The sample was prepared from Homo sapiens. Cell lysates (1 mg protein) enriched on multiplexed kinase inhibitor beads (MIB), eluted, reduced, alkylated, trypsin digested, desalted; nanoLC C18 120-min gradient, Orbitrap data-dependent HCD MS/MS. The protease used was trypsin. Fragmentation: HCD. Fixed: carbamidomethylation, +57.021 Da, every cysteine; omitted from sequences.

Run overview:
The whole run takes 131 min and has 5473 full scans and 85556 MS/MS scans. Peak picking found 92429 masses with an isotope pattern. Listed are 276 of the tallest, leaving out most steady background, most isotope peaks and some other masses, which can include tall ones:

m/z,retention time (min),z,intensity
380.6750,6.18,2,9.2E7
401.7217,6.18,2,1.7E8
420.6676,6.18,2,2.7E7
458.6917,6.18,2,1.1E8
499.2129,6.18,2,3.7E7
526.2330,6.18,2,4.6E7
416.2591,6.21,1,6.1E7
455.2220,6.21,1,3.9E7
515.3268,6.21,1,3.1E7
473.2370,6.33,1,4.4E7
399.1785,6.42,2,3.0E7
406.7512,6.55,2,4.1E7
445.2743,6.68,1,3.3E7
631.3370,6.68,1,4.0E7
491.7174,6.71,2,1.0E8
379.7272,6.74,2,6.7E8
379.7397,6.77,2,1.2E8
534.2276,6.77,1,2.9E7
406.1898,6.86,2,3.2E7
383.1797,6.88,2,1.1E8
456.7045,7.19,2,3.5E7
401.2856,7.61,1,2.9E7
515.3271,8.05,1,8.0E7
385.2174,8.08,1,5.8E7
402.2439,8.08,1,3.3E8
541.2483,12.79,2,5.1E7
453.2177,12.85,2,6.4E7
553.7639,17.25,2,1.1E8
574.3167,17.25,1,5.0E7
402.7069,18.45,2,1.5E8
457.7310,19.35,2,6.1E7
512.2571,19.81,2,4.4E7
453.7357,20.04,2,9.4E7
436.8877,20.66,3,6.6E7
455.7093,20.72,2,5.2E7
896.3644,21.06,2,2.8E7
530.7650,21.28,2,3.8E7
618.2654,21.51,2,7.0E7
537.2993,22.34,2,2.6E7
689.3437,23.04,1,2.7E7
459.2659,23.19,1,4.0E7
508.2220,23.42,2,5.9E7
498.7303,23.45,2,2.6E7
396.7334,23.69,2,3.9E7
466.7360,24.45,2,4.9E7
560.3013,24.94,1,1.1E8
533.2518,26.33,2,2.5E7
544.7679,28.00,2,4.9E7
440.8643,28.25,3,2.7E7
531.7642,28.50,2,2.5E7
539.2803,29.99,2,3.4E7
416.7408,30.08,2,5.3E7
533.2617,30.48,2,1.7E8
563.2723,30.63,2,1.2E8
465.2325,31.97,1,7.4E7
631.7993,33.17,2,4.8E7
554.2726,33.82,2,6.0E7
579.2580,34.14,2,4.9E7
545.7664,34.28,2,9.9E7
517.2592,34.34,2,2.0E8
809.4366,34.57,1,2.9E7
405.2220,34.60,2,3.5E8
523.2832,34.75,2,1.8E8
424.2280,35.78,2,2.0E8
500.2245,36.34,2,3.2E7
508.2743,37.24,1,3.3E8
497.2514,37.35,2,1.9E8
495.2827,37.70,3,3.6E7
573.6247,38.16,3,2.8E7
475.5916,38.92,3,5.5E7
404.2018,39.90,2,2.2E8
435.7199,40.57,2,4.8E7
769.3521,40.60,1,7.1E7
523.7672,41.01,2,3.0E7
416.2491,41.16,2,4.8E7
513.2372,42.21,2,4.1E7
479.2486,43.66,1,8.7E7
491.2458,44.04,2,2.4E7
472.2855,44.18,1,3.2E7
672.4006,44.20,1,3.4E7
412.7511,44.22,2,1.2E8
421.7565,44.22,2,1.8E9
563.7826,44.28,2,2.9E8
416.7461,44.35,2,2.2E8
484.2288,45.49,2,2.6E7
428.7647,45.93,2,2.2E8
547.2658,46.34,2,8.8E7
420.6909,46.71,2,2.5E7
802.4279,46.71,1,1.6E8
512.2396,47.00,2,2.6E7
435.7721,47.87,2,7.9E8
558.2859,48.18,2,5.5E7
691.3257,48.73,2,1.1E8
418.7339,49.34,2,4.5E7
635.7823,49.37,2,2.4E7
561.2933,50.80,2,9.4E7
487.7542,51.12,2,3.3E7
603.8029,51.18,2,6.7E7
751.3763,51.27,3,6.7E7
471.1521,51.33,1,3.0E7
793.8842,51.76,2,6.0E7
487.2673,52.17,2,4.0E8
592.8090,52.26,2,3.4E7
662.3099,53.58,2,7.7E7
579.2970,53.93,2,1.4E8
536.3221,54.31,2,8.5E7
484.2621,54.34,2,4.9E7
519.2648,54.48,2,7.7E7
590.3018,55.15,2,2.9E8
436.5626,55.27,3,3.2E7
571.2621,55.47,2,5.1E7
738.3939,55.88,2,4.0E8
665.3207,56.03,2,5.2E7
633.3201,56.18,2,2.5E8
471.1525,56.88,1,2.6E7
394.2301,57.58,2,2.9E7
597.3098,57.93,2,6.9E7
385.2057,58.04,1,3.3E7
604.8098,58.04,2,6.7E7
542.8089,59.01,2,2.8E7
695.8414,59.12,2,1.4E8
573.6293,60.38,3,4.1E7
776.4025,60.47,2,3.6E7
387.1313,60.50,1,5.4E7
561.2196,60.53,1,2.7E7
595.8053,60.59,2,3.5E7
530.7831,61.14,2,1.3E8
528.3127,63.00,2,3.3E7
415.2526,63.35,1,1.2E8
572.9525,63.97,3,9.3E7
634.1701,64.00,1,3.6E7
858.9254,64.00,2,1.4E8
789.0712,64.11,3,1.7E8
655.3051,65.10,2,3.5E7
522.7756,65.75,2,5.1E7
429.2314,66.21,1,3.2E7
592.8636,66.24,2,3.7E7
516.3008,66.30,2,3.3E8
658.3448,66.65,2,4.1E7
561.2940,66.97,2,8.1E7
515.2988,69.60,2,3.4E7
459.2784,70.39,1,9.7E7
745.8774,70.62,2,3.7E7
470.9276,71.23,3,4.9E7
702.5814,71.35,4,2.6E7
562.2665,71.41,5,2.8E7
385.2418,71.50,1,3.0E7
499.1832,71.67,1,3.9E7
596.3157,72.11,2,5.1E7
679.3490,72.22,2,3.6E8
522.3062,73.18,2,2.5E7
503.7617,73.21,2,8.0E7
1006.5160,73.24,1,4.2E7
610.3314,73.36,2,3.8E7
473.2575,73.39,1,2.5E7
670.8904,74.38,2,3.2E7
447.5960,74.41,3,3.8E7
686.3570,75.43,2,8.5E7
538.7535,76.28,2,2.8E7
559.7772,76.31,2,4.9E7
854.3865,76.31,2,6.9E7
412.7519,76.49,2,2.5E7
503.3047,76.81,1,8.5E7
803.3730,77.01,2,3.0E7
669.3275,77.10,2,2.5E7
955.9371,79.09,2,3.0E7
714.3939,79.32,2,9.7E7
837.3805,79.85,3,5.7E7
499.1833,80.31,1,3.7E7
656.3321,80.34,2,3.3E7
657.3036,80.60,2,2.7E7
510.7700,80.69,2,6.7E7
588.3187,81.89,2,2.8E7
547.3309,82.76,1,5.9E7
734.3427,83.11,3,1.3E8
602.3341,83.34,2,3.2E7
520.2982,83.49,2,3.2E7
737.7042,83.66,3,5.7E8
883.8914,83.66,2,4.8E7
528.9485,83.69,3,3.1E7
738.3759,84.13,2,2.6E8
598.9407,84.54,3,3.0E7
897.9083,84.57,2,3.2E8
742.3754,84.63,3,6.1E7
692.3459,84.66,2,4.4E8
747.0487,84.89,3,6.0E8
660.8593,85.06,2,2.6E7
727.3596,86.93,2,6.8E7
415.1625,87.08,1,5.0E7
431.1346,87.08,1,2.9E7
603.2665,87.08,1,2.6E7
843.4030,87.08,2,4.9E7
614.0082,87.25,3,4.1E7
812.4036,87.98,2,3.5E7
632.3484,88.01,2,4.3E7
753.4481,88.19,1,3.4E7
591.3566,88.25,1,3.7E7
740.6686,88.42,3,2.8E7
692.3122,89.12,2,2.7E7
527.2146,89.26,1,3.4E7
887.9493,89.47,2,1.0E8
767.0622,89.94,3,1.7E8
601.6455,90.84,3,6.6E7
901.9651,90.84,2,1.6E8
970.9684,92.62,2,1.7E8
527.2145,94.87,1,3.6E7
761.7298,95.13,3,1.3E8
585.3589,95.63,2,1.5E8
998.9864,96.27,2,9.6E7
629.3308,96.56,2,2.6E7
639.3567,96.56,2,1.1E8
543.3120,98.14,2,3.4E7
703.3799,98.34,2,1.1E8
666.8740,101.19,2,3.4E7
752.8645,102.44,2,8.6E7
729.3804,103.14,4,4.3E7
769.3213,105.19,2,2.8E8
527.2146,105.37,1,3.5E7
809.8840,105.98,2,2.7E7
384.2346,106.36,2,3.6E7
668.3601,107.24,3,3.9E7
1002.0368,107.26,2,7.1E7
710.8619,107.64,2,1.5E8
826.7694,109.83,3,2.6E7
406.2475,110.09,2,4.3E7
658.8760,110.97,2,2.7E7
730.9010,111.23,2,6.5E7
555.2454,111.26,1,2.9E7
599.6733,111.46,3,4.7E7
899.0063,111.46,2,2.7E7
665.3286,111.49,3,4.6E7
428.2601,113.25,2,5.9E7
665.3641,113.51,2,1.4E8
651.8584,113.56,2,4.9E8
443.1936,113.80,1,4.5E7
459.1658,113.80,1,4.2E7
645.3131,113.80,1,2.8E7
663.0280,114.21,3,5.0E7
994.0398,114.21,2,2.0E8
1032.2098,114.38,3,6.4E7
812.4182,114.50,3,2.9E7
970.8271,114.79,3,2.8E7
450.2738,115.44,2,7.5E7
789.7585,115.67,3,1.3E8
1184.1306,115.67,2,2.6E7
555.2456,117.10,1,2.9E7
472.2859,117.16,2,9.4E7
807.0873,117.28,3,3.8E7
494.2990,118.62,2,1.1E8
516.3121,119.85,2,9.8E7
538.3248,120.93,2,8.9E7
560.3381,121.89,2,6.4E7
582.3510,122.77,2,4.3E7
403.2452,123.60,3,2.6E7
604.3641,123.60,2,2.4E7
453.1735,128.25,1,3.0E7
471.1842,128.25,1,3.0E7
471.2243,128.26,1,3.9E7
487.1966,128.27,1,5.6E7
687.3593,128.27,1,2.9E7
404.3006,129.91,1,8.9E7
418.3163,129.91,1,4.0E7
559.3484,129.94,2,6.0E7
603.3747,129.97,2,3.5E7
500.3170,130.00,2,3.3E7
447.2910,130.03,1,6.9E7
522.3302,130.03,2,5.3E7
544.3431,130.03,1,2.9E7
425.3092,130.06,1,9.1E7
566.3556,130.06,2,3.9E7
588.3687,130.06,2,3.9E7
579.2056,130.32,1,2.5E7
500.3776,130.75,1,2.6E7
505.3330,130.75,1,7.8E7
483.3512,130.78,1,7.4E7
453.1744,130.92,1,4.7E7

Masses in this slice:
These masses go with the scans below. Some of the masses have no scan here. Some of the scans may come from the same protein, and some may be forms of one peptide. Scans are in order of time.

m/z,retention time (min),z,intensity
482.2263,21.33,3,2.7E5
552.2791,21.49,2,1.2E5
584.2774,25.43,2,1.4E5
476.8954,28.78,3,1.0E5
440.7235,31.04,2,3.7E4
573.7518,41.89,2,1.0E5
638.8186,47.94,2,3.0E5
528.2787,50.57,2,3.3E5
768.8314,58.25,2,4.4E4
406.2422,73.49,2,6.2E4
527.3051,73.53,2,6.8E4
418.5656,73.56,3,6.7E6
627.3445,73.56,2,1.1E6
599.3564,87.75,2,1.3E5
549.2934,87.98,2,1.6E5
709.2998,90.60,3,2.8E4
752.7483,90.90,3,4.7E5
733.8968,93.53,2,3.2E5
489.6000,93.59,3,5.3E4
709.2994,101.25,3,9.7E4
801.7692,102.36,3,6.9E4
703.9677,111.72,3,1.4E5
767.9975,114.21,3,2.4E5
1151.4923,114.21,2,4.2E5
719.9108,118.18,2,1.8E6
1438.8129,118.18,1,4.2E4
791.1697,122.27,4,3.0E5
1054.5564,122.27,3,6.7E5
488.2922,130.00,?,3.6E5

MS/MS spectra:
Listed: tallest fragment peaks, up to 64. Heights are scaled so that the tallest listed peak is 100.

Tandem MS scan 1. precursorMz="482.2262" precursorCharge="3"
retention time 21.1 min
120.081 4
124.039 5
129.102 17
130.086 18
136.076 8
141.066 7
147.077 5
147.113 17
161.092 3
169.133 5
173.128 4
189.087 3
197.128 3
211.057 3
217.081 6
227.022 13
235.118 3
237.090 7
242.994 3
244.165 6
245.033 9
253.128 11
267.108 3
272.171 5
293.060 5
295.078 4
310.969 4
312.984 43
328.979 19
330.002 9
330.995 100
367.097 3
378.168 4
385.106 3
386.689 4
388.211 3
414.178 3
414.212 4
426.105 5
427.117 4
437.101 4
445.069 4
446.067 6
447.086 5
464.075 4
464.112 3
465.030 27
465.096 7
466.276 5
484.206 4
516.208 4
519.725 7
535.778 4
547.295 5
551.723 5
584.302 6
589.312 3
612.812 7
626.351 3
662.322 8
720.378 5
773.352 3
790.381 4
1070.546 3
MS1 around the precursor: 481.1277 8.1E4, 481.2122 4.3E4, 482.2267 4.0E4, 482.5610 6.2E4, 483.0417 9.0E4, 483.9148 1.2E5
Peptide call: GM[Oxidation]HYLHM[Oxidation]EAPVK
Confidence: probable, 90%
Lower-ranked matches: none found
Explained peaks:
y1-H2O 129.10
y1-NH3 130.09
immonium Y 136.08
b2-CH4SO 141.07
y1 147.11
b6 2+ 378.17
y7 2+ 414.21
b8 2+ 516.21
b9 2+ 551.72
y6-CH4SO 626.35

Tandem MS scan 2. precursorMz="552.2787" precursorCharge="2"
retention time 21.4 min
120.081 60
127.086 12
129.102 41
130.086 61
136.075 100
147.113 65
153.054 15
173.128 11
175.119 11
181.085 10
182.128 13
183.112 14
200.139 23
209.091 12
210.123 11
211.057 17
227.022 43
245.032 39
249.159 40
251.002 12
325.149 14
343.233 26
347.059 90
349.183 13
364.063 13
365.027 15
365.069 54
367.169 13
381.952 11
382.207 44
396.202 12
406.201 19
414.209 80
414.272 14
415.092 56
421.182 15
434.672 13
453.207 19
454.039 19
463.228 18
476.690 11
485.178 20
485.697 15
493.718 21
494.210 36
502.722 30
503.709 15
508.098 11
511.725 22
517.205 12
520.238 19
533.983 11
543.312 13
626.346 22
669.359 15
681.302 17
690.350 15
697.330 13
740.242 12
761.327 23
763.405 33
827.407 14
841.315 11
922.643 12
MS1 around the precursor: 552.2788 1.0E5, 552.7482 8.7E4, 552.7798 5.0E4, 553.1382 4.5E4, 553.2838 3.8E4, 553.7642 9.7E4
Peptide call: YLHM[Oxidation]EAPVK
Confidence: secure, 99%
Lower-ranked matches: none found
Explained peaks:
y1-H2O 129.10
y1-NH3 130.09
immonium Y 136.08
y1 147.11
a2 249.16
y3 343.23
b3-H2O 396.20
b3 414.21
y4 414.27
int(HM[Oxidation]EA) 485.18
y5 543.31
y6-CH4SO 626.35
y6 690.35
b6-CH4SO 697.33
b6 761.33
y7-CH4SO 763.41
y7 827.41

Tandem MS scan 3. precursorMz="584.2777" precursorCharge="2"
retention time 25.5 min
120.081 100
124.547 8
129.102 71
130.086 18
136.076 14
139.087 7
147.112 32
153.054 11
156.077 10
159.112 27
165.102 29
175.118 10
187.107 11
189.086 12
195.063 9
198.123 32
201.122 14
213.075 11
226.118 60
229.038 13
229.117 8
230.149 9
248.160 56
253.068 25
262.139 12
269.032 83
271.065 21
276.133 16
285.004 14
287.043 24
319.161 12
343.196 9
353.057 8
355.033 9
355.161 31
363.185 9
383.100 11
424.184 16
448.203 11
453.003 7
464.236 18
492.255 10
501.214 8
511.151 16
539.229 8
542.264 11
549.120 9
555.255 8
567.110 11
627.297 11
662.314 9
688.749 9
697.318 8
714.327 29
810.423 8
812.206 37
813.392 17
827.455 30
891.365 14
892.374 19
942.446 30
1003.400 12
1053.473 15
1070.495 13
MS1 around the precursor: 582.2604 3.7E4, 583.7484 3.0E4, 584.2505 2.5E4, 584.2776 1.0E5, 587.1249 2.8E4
Peptide call: PQEVSYTDTK
Confidence: secure, 99%
Lower-ranked matches: none found
Explained peaks:
y1-H2O 129.10
y1-NH3 130.09
immonium Y 136.08
y1 147.11
a2 198.12
b2 226.12
y2-H2O 230.15
y2 248.16
b3 355.16
y3 363.19
y4 464.24
y5 627.30
y6 714.33
y7 813.39
y8 942.45
y9-NH3 1053.47
y9 1070.50

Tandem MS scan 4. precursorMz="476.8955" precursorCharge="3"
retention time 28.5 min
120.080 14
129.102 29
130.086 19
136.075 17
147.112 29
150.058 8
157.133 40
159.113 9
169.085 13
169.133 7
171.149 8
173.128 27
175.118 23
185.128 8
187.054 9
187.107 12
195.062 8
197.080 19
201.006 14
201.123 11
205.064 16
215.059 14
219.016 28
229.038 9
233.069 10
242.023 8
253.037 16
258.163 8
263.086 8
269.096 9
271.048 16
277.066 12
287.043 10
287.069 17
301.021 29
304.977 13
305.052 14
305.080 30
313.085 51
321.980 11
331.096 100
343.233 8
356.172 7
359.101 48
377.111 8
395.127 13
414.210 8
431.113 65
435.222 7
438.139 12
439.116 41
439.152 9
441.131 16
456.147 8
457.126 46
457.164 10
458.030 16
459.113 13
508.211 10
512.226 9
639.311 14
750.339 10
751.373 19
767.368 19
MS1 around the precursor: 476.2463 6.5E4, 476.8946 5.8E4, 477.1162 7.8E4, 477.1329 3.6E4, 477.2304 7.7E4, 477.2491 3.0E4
Compared with scan 1, the neutral mass is about 15.99 Da lighter. Shared peaks include that scan's y1 and y7 2+. Moved by the same mass, divided by the ion's charge: scan 1's b8 2+ to 508.21.
Peptide call: GMHYLHM[Oxidation]EAPVK
Confidence: favoured, 70%
Lower-ranked matches: GM[Oxidation]HYLHMEAPVK, outside chance, 20%
The site of the modification is ambiguous.
Explained peaks (best match):
y1-H2O 129.10
y1-NH3 130.09
immonium Y 136.08
y1 147.11
y3 343.23
y7 2+ 414.21
b8 2+ 508.21

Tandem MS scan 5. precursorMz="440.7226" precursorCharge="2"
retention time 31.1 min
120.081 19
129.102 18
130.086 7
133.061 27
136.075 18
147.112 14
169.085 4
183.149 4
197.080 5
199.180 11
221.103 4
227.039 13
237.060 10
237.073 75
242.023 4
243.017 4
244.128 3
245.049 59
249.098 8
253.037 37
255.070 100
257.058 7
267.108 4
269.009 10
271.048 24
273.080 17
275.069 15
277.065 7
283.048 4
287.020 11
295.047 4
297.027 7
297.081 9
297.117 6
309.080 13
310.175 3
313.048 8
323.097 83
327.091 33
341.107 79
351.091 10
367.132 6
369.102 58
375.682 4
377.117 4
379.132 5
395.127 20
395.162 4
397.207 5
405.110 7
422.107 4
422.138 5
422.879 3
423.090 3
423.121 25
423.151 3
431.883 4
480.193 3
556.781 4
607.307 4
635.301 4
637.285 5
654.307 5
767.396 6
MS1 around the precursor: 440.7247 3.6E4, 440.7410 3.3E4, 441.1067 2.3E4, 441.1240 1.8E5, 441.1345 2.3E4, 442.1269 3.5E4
Peptide call: no peptide assigned

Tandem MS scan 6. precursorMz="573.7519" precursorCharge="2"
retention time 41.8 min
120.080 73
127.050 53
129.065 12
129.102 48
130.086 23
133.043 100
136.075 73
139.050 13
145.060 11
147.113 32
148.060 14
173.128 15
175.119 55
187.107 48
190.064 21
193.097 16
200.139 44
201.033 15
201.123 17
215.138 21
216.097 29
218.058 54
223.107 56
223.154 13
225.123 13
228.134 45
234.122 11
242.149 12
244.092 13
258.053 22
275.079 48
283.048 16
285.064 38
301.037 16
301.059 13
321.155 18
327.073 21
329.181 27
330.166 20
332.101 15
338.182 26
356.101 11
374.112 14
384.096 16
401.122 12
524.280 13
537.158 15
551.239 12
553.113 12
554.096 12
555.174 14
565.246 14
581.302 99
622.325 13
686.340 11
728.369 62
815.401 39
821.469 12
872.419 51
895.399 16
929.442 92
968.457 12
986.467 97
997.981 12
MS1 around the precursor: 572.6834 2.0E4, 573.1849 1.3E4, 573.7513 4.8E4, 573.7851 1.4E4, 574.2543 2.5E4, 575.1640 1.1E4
Peptide call: CGGGSFGSVYR
Confidence: secure, 99%
Lower-ranked matches: none found
Explained peaks:
immonium F 120.08
int(GS-H2O) 127.05
a1 133.04
immonium Y 136.08
int(GS) 145.06
y1 175.12
int(SV) 187.11
a2 190.06
b2 218.06
b3 275.08
y2-NH3 321.16
b4 332.10
y2 338.18
b5-H2O 401.12
y4 524.28
y5 581.30
y6 728.37
y7 815.40
y8 872.42
y9 929.44
y10-H2O 968.46
y10 986.47

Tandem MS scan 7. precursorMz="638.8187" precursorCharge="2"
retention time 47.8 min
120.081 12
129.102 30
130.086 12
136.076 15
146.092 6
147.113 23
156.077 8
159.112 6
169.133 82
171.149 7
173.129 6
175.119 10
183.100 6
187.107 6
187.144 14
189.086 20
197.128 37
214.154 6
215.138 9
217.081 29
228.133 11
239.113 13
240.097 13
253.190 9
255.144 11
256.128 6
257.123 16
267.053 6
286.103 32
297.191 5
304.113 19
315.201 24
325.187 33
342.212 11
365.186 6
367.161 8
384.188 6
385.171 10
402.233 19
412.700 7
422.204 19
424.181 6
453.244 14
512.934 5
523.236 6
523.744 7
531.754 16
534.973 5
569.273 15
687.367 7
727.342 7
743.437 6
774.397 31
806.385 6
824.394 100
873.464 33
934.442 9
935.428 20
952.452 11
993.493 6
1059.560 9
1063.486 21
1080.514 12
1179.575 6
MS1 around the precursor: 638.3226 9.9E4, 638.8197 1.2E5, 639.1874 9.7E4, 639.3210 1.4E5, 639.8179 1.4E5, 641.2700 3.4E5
Peptide call: PVQQPSAFGSMK
Confidence: secure, 99%
Lower-ranked matches: none found
Explained peaks:
immonium F 120.08
y1-H2O 129.10
y1-NH3 130.09
y1 147.11
a2 169.13
b2 197.13
int(VQ) 228.13
int(PSA) 256.13
int(QQ) 257.12
a3 297.19
b3 325.19
y3 365.19
int(QPSA) 384.19
y8 2+ 412.70
y4 422.20
b4 453.24
y10-H2O 2+ 531.75
y5 569.27
y7 727.34
y8-H2O 806.39
y8 824.39
y9-H2O 934.44
y9-NH3 935.43
y9 952.45
y10-NH3 1063.49
y10 1080.51
y11 1179.58

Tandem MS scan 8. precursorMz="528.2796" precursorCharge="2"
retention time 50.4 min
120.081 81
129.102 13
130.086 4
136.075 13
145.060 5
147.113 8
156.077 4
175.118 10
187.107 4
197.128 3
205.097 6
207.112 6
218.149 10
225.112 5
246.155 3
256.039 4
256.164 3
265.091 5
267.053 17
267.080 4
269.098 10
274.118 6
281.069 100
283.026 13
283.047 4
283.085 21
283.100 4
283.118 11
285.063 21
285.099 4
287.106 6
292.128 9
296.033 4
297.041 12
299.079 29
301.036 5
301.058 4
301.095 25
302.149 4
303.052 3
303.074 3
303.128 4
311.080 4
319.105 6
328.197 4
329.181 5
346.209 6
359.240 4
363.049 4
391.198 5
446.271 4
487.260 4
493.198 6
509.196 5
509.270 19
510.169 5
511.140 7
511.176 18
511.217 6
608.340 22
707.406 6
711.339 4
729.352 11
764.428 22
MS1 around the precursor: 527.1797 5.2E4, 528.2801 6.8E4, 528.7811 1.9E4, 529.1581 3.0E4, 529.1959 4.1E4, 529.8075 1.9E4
Peptide call: GSFGVVYQAK
Confidence: secure, 99%
Lower-ranked matches: none found
Explained peaks:
immonium F 120.08
y1-H2O 129.10
y1-NH3 130.09
immonium Y 136.08
b2 145.06
y1 147.11
y2 218.15
int(GVV) 256.16
b3-H2O 274.12
b3 292.13
y3-H2O 328.20
y3-NH3 329.18
y3 346.21
int(VYQ) 391.20
y4 509.27
y5 608.34
y6 707.41
y7 764.43

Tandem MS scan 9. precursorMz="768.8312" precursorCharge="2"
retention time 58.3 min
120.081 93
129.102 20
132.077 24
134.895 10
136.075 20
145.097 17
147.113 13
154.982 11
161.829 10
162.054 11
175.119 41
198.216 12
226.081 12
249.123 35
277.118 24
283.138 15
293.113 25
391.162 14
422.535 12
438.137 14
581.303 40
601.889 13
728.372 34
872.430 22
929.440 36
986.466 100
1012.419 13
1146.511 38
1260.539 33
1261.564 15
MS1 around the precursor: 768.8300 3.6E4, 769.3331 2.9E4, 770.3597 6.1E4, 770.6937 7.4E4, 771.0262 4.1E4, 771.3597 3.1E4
Compared with scan 6, the neutral mass is about 390.16 Da heavier. Recurring here: scan 6's y1, y5, y6, y8, y9 and y10.
Peptide call: FENCGGGSFGSVYR
Confidence: secure, 99%
Lower-ranked matches: none found
Explained peaks:
immonium F 120.08
immonium Y 136.08
y1 175.12
a2 249.12
b2 277.12
b3 391.16
y5 581.30
y6 728.37
y8 872.43
y9 929.44
y10 986.47
y11 1146.51
y12 1260.54

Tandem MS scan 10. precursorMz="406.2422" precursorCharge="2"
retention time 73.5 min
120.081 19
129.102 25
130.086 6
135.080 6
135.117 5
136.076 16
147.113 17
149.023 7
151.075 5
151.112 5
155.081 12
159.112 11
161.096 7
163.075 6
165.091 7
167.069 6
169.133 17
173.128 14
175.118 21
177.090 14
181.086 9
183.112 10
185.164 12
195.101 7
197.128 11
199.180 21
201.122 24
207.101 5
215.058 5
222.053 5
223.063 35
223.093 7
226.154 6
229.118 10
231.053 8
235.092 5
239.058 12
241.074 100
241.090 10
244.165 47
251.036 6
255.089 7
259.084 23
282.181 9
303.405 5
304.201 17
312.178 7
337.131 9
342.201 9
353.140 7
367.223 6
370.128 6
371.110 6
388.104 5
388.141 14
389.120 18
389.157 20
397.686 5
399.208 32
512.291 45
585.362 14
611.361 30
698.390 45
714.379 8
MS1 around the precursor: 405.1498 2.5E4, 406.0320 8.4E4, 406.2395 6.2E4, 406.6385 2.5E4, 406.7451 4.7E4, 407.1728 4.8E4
Peptide call: LSVLSHR
Confidence: secure, 99%
Lower-ranked matches: none found
Explained peaks:
a2 173.13
y1 175.12
b2-H2O 183.11
b2 201.12
b3-H2O 282.18
y2 312.18
y3 399.21
y4 512.29
y5 611.36
y6 698.39

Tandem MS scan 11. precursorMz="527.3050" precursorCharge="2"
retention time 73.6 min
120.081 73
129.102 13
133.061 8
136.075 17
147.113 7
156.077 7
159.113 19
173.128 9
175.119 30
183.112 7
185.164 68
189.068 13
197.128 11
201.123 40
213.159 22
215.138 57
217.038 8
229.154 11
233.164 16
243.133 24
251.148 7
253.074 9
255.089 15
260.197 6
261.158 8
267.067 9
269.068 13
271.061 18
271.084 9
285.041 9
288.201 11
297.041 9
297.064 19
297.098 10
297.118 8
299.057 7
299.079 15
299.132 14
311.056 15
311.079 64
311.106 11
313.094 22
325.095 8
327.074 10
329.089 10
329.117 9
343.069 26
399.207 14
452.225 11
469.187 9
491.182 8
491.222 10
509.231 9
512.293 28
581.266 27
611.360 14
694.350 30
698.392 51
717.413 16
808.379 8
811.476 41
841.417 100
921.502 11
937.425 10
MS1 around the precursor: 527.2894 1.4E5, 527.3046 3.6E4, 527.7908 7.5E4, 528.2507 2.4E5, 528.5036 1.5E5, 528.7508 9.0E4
Relative to scan 10, the neutral mass is about 242.13 Da heavier. The peaks in common include that scan's y1, y3, y4, y5 and y6.
Peptide call: EILSVLSHR
Confidence: secure, 99%
Lower-ranked matches: none found
Explained peaks:
y1 175.12
a2 215.14
b2 243.13
y3 399.21
y4 512.29
y5 611.36
y6 698.39
y7 811.48

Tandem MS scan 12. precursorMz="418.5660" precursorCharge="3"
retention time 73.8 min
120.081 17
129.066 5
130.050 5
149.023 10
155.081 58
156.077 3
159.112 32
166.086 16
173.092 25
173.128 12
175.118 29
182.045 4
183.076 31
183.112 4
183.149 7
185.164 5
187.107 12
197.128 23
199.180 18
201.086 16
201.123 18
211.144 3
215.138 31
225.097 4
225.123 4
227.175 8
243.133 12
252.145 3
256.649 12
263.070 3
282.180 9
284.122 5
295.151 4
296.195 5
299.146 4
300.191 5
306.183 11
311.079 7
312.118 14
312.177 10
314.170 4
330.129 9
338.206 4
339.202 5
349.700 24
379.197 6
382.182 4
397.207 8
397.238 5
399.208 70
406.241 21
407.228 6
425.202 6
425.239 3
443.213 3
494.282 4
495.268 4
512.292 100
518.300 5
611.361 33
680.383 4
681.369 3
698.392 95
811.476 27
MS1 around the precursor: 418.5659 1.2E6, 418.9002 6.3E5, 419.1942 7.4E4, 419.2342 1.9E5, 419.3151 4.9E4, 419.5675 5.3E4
Against scan 11, this peptide measures about 200.08 Da heavier. The two peak together, so the shorter may have broken off the longer in the ion source. Shared peaks include scan 11's y1, y3, y4, y5, y6 and y7. Moved by the same mass: that scan's b2 to 443.21 (b4 here).
Peptide call: EAEILSVLSHR
Confidence: secure, 99%
Lower-ranked matches: none found
Explained peaks:
int(SV-CO) 159.11
a2 173.09
int(LS-CO) 173.13
y1 175.12
b2-H2O 183.08
int(LS-H2O) 183.11
int(SV) 187.11
int(IL-CO) 199.18
b2 201.09
int(LS) 201.12
int(EI-CO) 215.14
int(SH) 225.10
int(EI-H2O) 225.12
int(IL) 227.18
int(EI) 243.13
y4 2+ 256.65
int(LSV-H2O) 282.18
y2-NH3 295.15
int(LSV) 300.19
y5 2+ 306.18
b3-H2O 312.12
y2 312.18
int(AEI) 314.17
b3 330.13
y6 2+ 349.70
y3-NH3 382.18
y7-H2O 2+ 397.24
y3 399.21
y7 2+ 406.24
b4-H2O 425.20
b4 443.21
y4-H2O 494.28
y4-NH3 495.27
y4 512.29
y9-H2O 2+ 518.30
y5 611.36
y6-H2O 680.38
y6-NH3 681.37
y6 698.39
y7 811.48

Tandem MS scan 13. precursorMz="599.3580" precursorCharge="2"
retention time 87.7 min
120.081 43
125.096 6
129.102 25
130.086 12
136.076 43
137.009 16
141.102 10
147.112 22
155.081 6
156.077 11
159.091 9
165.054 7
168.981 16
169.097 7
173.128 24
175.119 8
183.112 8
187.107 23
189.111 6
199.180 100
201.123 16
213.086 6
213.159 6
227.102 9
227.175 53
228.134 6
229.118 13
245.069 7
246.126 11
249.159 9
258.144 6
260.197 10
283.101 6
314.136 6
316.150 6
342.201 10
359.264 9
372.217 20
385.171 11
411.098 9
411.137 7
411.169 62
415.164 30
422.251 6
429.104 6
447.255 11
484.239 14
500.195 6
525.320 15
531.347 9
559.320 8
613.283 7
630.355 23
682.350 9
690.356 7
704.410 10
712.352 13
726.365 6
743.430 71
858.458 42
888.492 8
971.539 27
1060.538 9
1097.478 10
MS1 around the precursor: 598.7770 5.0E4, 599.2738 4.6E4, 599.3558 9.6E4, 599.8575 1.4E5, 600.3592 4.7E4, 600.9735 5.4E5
Peptide call: LLLDPDTAVLK
Confidence: secure, 99%
Lower-ranked matches: none found
Explained peaks:
y1-H2O 129.10
y1-NH3 130.09
y1 147.11
a2 199.18
b2 227.18
y2 260.20
int(PDT) 314.14
int(LLD) 342.20
y3 359.26
y7 2+ 372.22
int(PDTA) 385.17
int(PDTAV) 484.24
y5 531.35
y7 743.43
y8 858.46
y9 971.54

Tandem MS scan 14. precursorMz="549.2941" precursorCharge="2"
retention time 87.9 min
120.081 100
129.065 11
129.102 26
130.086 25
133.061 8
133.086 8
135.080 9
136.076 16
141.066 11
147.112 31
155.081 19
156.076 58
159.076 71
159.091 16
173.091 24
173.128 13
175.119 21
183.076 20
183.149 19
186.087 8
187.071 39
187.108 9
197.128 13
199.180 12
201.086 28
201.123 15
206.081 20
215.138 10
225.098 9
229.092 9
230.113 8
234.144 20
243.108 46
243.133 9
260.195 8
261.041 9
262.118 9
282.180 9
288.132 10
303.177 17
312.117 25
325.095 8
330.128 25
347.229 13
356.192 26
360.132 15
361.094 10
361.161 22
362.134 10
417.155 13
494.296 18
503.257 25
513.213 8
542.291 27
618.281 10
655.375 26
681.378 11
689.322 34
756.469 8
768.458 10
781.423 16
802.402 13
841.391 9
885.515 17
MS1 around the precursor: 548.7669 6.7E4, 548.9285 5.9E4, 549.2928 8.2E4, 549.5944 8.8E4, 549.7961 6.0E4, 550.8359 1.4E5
Relative to scan 12, the neutral mass is about 156.10 Da lighter. The peaks in common include that scan's b2 and b3. Moved by the same mass: that scan's y2 to 156.08 (y1 here), y3 to 243.11 (y2 here), y4 to 356.19 (y3 here), y6 to 542.29 (y5 here), y7 to 655.38 (y6 here).
Peptide call: EAEILSVLSH
Confidence: secure, 99%
Lower-ranked matches: none found
Explained peaks:
y1 156.08
a2 173.09
b2-H2O 183.08
b2 201.09
y2-H2O 225.10
y2 243.11
b3-H2O 312.12
b3 330.13
y3 356.19
y5 542.29
y6 655.38
y7 768.46

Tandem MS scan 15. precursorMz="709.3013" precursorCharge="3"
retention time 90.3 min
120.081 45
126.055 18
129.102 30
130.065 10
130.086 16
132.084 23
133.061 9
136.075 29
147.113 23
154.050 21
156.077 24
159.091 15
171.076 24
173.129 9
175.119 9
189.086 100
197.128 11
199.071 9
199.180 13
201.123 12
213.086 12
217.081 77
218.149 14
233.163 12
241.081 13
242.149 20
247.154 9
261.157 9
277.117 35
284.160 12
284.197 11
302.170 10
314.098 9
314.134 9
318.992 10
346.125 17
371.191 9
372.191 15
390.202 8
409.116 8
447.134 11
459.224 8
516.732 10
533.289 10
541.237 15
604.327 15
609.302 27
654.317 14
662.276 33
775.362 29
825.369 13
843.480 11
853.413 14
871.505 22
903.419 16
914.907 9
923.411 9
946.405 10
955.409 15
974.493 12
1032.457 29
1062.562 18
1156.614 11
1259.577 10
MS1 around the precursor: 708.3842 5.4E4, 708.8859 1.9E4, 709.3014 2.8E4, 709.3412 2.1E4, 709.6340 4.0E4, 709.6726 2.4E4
Peptide call: SEEMDMDHIM[Oxidation]TWATDVAK
Confidence: uncertain, 60%
Lower-ranked matches: SEEMDM[Oxidation]DHIMTWATDVAK, outside chance, 25%
The site of the modification is ambiguous.
Explained peaks (best match):
y1-H2O 129.10
y1-NH3 130.09
y1 147.11
immonium W 159.09
a2 189.09
b2-H2O 199.07
y2-NH3 201.12
b2 217.08
y2 218.15
b3 346.13
y5 533.29
y6 604.33
y14 2+ 825.37
y16-CH4SO 2+ 923.41
y16-H2O 2+ 946.41
y16 2+ 955.41
y9-CH4SO 974.49

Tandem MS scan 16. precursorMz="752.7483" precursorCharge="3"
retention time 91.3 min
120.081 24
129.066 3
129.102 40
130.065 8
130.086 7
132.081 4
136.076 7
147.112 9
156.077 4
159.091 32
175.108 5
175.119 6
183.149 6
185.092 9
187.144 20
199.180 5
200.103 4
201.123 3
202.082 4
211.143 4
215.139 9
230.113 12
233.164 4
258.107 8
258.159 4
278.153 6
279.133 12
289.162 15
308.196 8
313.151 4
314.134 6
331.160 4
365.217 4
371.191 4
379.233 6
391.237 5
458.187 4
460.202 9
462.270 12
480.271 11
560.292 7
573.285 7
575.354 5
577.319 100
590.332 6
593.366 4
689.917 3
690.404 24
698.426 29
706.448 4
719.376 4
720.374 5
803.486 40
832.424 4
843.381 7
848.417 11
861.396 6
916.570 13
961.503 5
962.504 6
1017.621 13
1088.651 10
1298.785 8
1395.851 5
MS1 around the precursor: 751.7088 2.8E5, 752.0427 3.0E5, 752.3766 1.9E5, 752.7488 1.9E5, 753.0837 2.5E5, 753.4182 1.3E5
Peptide call: TTQELSSNPPLATILIPPHAR
Confidence: secure, 99%
Lower-ranked matches: none found
Explained peaks:
a2 175.11
y1 175.12
int(PL-CO) 183.15
b2-H2O 185.09
int(TI-CO) 187.14
int(LS) 201.12
int(SN) 202.08
int(PL) 211.14
int(TI) 215.14
int(TQ) 230.11
int(QE) 258.11
y5 2+ 289.16
int(PPL) 308.20
b3-H2O 313.15
b3-NH3 314.13
b3 331.16
int(QEL) 371.19
int(PPLA) 379.23
b4 460.20
y4 480.27
y5-NH3 560.29
b5 573.29
y5 577.32
int(PPLATI) 593.37
y13-NH3 2+ 689.92
y6 690.40
y13 2+ 698.43
y7 803.49
b8-H2O 843.38
b8 861.40
y8 916.57
y9 1017.62
y10 1088.65
y12 1298.79
y13 1395.85

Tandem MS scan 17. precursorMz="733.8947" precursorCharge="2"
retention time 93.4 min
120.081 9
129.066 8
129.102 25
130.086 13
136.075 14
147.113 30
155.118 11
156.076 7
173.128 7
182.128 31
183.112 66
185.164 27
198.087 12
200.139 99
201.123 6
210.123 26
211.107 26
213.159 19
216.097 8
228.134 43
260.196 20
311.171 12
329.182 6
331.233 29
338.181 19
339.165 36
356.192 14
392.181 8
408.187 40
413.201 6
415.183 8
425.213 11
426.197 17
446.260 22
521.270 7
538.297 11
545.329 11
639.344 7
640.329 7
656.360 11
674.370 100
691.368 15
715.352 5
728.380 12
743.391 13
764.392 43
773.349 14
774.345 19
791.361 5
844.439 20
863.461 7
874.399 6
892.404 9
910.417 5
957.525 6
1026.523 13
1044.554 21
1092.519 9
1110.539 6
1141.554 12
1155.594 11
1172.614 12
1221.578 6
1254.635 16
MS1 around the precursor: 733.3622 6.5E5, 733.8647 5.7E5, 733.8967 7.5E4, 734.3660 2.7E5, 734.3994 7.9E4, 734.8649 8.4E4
Peptide call: LVLDYVPETVYR
Confidence: secure, 99%
Lower-ranked matches: none found
Explained peaks:
immonium Y 136.08
a2 185.16
b2 213.16
y2 338.18
y4-NH3 521.27
y4 538.30
y6 764.39
y7 863.46
y8 1026.52
y9 1141.55
y10 1254.64

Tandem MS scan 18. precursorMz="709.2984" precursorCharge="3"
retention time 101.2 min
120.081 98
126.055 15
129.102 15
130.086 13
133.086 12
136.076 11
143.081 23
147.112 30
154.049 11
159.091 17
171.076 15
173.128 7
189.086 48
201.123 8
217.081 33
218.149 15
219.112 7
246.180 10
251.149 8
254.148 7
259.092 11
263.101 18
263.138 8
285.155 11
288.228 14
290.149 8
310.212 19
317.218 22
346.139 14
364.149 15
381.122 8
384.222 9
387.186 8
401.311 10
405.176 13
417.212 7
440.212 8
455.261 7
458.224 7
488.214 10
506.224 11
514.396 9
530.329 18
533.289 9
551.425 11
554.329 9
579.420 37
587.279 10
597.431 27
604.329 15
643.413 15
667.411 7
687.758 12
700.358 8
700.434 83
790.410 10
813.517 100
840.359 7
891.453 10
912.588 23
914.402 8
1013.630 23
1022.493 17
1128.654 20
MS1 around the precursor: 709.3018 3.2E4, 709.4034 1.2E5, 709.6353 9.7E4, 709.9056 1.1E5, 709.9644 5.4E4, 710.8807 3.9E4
Peptide call: SEEM[Oxidation]DMDHIMTWATDVAK
Confidence: uncertain, 60%
Lower-ranked matches: SEEMDM[Oxidation]DHIMTWATDVAK, outside chance, 35%
The site of the modification is ambiguous.
Explained peaks (best match):
y1-H2O 129.10
y1-NH3 130.09
y1 147.11
immonium W 159.09
a2 189.09
y2-NH3 201.12
b2 217.08
y2 218.15
y3 317.22
int(ATDV) 387.19
y5 533.29
y6 604.33
y7 790.41
y8 891.45
y9 1022.49

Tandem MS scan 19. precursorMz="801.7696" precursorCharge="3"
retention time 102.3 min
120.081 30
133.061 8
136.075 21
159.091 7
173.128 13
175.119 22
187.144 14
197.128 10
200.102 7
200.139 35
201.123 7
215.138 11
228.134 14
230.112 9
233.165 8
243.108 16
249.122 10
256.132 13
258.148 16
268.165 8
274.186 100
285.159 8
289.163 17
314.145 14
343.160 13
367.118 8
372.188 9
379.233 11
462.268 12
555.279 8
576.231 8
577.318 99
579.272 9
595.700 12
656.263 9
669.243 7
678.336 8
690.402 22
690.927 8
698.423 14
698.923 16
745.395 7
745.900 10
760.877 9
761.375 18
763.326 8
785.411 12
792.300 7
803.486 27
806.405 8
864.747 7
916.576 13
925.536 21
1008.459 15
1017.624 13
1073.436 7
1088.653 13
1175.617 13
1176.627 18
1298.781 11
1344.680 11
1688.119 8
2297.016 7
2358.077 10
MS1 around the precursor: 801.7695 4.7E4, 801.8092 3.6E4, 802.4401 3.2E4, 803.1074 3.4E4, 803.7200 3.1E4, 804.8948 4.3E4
Compared with scan 16, the neutral mass is about 147.06 Da heavier. Shared peaks include scan 16's y5 2+, y6, y7, y8, y9, y10, y12 and y13 2+. Moved by the same mass: scan 16's b8 to 1008.46 (b9 here).
Peptide call: FTTQELSSNPPLATILIPPHAR
Confidence: probable, 90%
Lower-ranked matches: none found
Explained peaks:
immonium F 120.08
y1 175.12
b2 249.12
y5 2+ 289.16
int(PPLA) 379.23
y5 577.32
y6 690.40
y13 2+ 698.42
y13 2+ isotope 698.92
y7 803.49
y8 916.58
b9 1008.46
y9 1017.62
y10 1088.65
y12 1298.78

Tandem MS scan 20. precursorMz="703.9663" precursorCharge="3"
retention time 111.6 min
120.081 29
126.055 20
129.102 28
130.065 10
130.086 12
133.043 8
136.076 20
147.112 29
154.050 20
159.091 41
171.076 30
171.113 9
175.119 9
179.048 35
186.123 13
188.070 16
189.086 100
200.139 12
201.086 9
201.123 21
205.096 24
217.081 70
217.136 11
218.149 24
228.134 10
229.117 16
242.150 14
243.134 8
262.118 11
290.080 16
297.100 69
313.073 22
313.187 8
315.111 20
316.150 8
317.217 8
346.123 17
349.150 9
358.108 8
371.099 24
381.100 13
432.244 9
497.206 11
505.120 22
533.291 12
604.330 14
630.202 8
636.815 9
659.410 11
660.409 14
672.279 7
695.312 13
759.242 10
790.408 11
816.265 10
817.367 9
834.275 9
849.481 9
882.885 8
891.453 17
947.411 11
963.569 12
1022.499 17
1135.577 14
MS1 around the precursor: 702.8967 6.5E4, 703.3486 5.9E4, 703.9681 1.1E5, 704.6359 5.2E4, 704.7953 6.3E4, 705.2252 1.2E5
Peptide call: SEEMDMDHIMTWATDVAK
Confidence: secure, 99%
Lower-ranked matches: none found
Explained peaks:
y1-H2O 129.10
y1-NH3 130.09
y1 147.11
immonium W 159.09
a2 189.09
y2-H2O 200.14
y2-NH3 201.12
b2 217.08
y2 218.15
int(TDV) 316.15
y3 317.22
b3 346.12
y4 432.24
y5 533.29
y6 604.33
y11 2+ 636.82
y7 790.41
y14 2+ 817.37
y15 2+ 882.89
y8 891.45
y16 2+ 947.41
y9 1022.50
y10 1135.58

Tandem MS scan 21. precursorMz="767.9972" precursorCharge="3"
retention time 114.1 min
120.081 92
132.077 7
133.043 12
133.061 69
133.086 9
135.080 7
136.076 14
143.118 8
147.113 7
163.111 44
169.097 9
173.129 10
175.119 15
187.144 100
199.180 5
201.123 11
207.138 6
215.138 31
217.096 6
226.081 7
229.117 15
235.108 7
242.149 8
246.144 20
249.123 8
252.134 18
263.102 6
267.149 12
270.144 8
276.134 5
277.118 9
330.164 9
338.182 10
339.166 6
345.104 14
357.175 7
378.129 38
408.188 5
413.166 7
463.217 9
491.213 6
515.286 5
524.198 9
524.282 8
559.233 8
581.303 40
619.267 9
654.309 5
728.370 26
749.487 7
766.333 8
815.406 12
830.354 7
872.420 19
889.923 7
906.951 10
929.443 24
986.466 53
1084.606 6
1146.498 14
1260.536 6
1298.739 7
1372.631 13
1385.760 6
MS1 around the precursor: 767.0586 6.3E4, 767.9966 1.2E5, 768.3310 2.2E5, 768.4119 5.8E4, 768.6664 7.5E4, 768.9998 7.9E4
Relative to scan 9, this peptide measures about 765.32 Da heavier. The peaks in common include scan 9's y1, y5, y6, y8, y9, y10, y11 and y12.
Peptide call: FDDLQFFENCGGGSFGSVYR
Confidence: secure, 99%
Lower-ranked matches: none found
Explained peaks:
immonium F 120.08
immonium C(cam) 133.04
immonium Y 136.08
y1 175.12
int(DL-CO) 201.12
int(DL) 229.12
a2 235.11
int(LQ) 242.15
int(FE-CO) 249.12
b2 263.10
int(QF) 276.13
int(FE) 277.12
y2 338.18
int(DLQ) 357.18
b3 378.13
a4 463.22
b4 491.21
y4 524.28
y5 581.30
b5 619.27
y6 728.37
b6 766.33
y7 815.41
y8 872.42
y9 929.44
y10 986.47
y11 1146.50
y12 1260.54

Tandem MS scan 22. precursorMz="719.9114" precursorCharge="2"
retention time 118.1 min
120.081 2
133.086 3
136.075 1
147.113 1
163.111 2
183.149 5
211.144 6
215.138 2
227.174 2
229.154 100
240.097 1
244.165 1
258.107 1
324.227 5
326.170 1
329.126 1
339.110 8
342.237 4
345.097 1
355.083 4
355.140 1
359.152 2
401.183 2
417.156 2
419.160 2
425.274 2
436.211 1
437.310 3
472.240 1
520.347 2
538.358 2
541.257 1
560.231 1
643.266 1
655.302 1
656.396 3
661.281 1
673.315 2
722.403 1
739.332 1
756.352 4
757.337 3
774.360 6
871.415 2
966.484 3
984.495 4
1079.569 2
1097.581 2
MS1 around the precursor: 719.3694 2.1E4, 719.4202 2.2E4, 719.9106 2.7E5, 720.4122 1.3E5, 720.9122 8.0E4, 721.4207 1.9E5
Peptide call: LTEQSNTPLLLPL
Confidence: secure, 99%
Lower-ranked matches: none found
Explained peaks:
y2-H2O 211.14
b2 215.14
int(LL) 227.17
y2 229.15
int(EQ-H2O) 240.10
int(EQ) 258.11
y3-H2O 324.23
b3-H2O 326.17
y3 342.24
int(TEQ) 359.15
int(TPLL) 425.27
y4-H2O 437.31
b4 472.24
b5-H2O 541.26
b6-H2O 655.30
b6 673.32
b7-H2O 756.35
b7-NH3 757.34
b7 774.36
b8 871.42
b9-H2O 966.48
b9 984.50
b10-H2O 1079.57
b10 1097.58

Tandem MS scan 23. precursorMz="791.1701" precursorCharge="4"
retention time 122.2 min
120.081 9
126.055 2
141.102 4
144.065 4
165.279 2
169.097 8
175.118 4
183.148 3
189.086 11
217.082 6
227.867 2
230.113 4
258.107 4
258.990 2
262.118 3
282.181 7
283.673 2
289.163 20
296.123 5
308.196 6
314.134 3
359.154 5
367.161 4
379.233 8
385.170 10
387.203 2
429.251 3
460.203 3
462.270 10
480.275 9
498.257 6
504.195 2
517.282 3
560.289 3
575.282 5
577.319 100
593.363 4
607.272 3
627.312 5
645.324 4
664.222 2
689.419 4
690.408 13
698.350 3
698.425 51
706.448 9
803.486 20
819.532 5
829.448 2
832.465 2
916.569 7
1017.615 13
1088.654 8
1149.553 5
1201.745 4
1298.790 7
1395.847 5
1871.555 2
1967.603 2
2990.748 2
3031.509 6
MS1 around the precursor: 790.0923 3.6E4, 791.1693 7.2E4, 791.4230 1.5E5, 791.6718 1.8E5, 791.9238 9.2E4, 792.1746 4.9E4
Relative to scan 19, this peptide measures about 758.36 Da heavier. The peaks in common include scan 19's y5 2+, y6, y7, y8, y9, y10, y12 and y13 2+.
Peptide call: DTPALFNFTTQELSSNPPLATILIPPHAR
Confidence: secure, 99%
Lower-ranked matches: none found
Explained peaks:
immonium F 120.08
int(PA-CO) 141.10
int(PA) 169.10
y1 175.12
a2 189.09
b2 217.08
int(TQ) 230.11
int(QE) 258.11
int(FN) 262.12
int(PAL) 282.18
y5 2+ 289.16
b3-H2O 296.12
int(PPL) 308.20
b3 314.13
int(TQE) 359.15
b4-H2O 367.16
int(PPLA) 379.23
b4 385.17
int(PALF) 429.25
int(TTQE) 460.20
b5 498.26
y5-NH3 560.29
y5 577.32
int(PPLATI) 593.36
b6-H2O 627.31
b6 645.32
y13-H2O 2+ 689.42
y6 690.41
y13 2+ 698.43
y7 803.49
y8 916.57
y9 1017.62
y10 1088.65
y11 1201.75
y12 1298.79
y13 1395.85

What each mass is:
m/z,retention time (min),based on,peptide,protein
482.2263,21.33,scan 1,GM[Oxidation]HYLHM[Oxidation]EAPVK,MAP3K20
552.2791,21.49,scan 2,YLHM[Oxidation]EAPVK,MAP3K20
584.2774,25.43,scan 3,PQEVSYTDTK,GSK3B
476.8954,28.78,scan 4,GMHYLHM[Oxidation]EAPVK (site uncertain),MAP3K20
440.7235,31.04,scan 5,unknown,-
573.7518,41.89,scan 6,CGGGSFGSVYR,MAP3K20
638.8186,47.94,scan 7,PVQQPSAFGSMK,GSK3B
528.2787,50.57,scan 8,GSFGVVYQAK,GSK3B
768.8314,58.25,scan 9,FENCGGGSFGSVYR,MAP3K20
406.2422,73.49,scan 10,LSVLSHR,MAP3K20
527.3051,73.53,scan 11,EILSVLSHR,MAP3K20
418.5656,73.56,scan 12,EAEILSVLSHR,MAP3K20
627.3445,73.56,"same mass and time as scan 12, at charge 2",EAEILSVLSHR,MAP3K20
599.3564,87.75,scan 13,LLLDPDTAVLK,GSK3B
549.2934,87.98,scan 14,EAEILSVLSH,MAP3K20
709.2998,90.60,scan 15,SEEMDMDHIM[Oxidation]TWATDVAK (site uncertain),MAP3K20
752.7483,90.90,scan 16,TTQELSSNPPLATILIPPHAR,GSK3B
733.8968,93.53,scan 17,LVLDYVPETVYR,GSK3B
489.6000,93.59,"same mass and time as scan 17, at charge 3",LVLDYVPETVYR,GSK3B
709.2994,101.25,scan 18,SEEM[Oxidation]DMDHIMTWATDVAK (site uncertain),MAP3K20
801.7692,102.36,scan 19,FTTQELSSNPPLATILIPPHAR,GSK3B
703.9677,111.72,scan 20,SEEMDMDHIMTWATDVAK,MAP3K20
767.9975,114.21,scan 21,FDDLQFFENCGGGSFGSVYR,MAP3K20
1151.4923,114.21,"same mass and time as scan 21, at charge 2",FDDLQFFENCGGGSFGSVYR,MAP3K20
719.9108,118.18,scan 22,LTEQSNTPLLLPL,a variant or close relative of MAP3K20
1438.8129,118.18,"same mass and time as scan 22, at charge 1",LTEQSNTPLLLPL,a variant or close relative of MAP3K20
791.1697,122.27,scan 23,DTPALFNFTTQELSSNPPLATILIPPHAR,GSK3B
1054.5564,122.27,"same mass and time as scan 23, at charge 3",DTPALFNFTTQELSSNPPLATILIPPHAR,GSK3B
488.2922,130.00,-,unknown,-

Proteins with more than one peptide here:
- Scans 1, 2, 4, 6, 9, 10, 11, 12, 14, 15, 18, 20, 21 and 22: 11 peptides of Mitogen-activated protein kinase kinase kinase 20 (MAP3K20, Q9NYL2) or of its close relatives.
- Scans 3, 7, 8, 13, 16, 17, 19 and 23: 8 peptides of Glycogen synthase kinase-3 beta (GSK3B, P49841). These scans cover residues 16-27, 51-60, 65-74, 130-141, 187-197 and 355-383 of its 420 residues.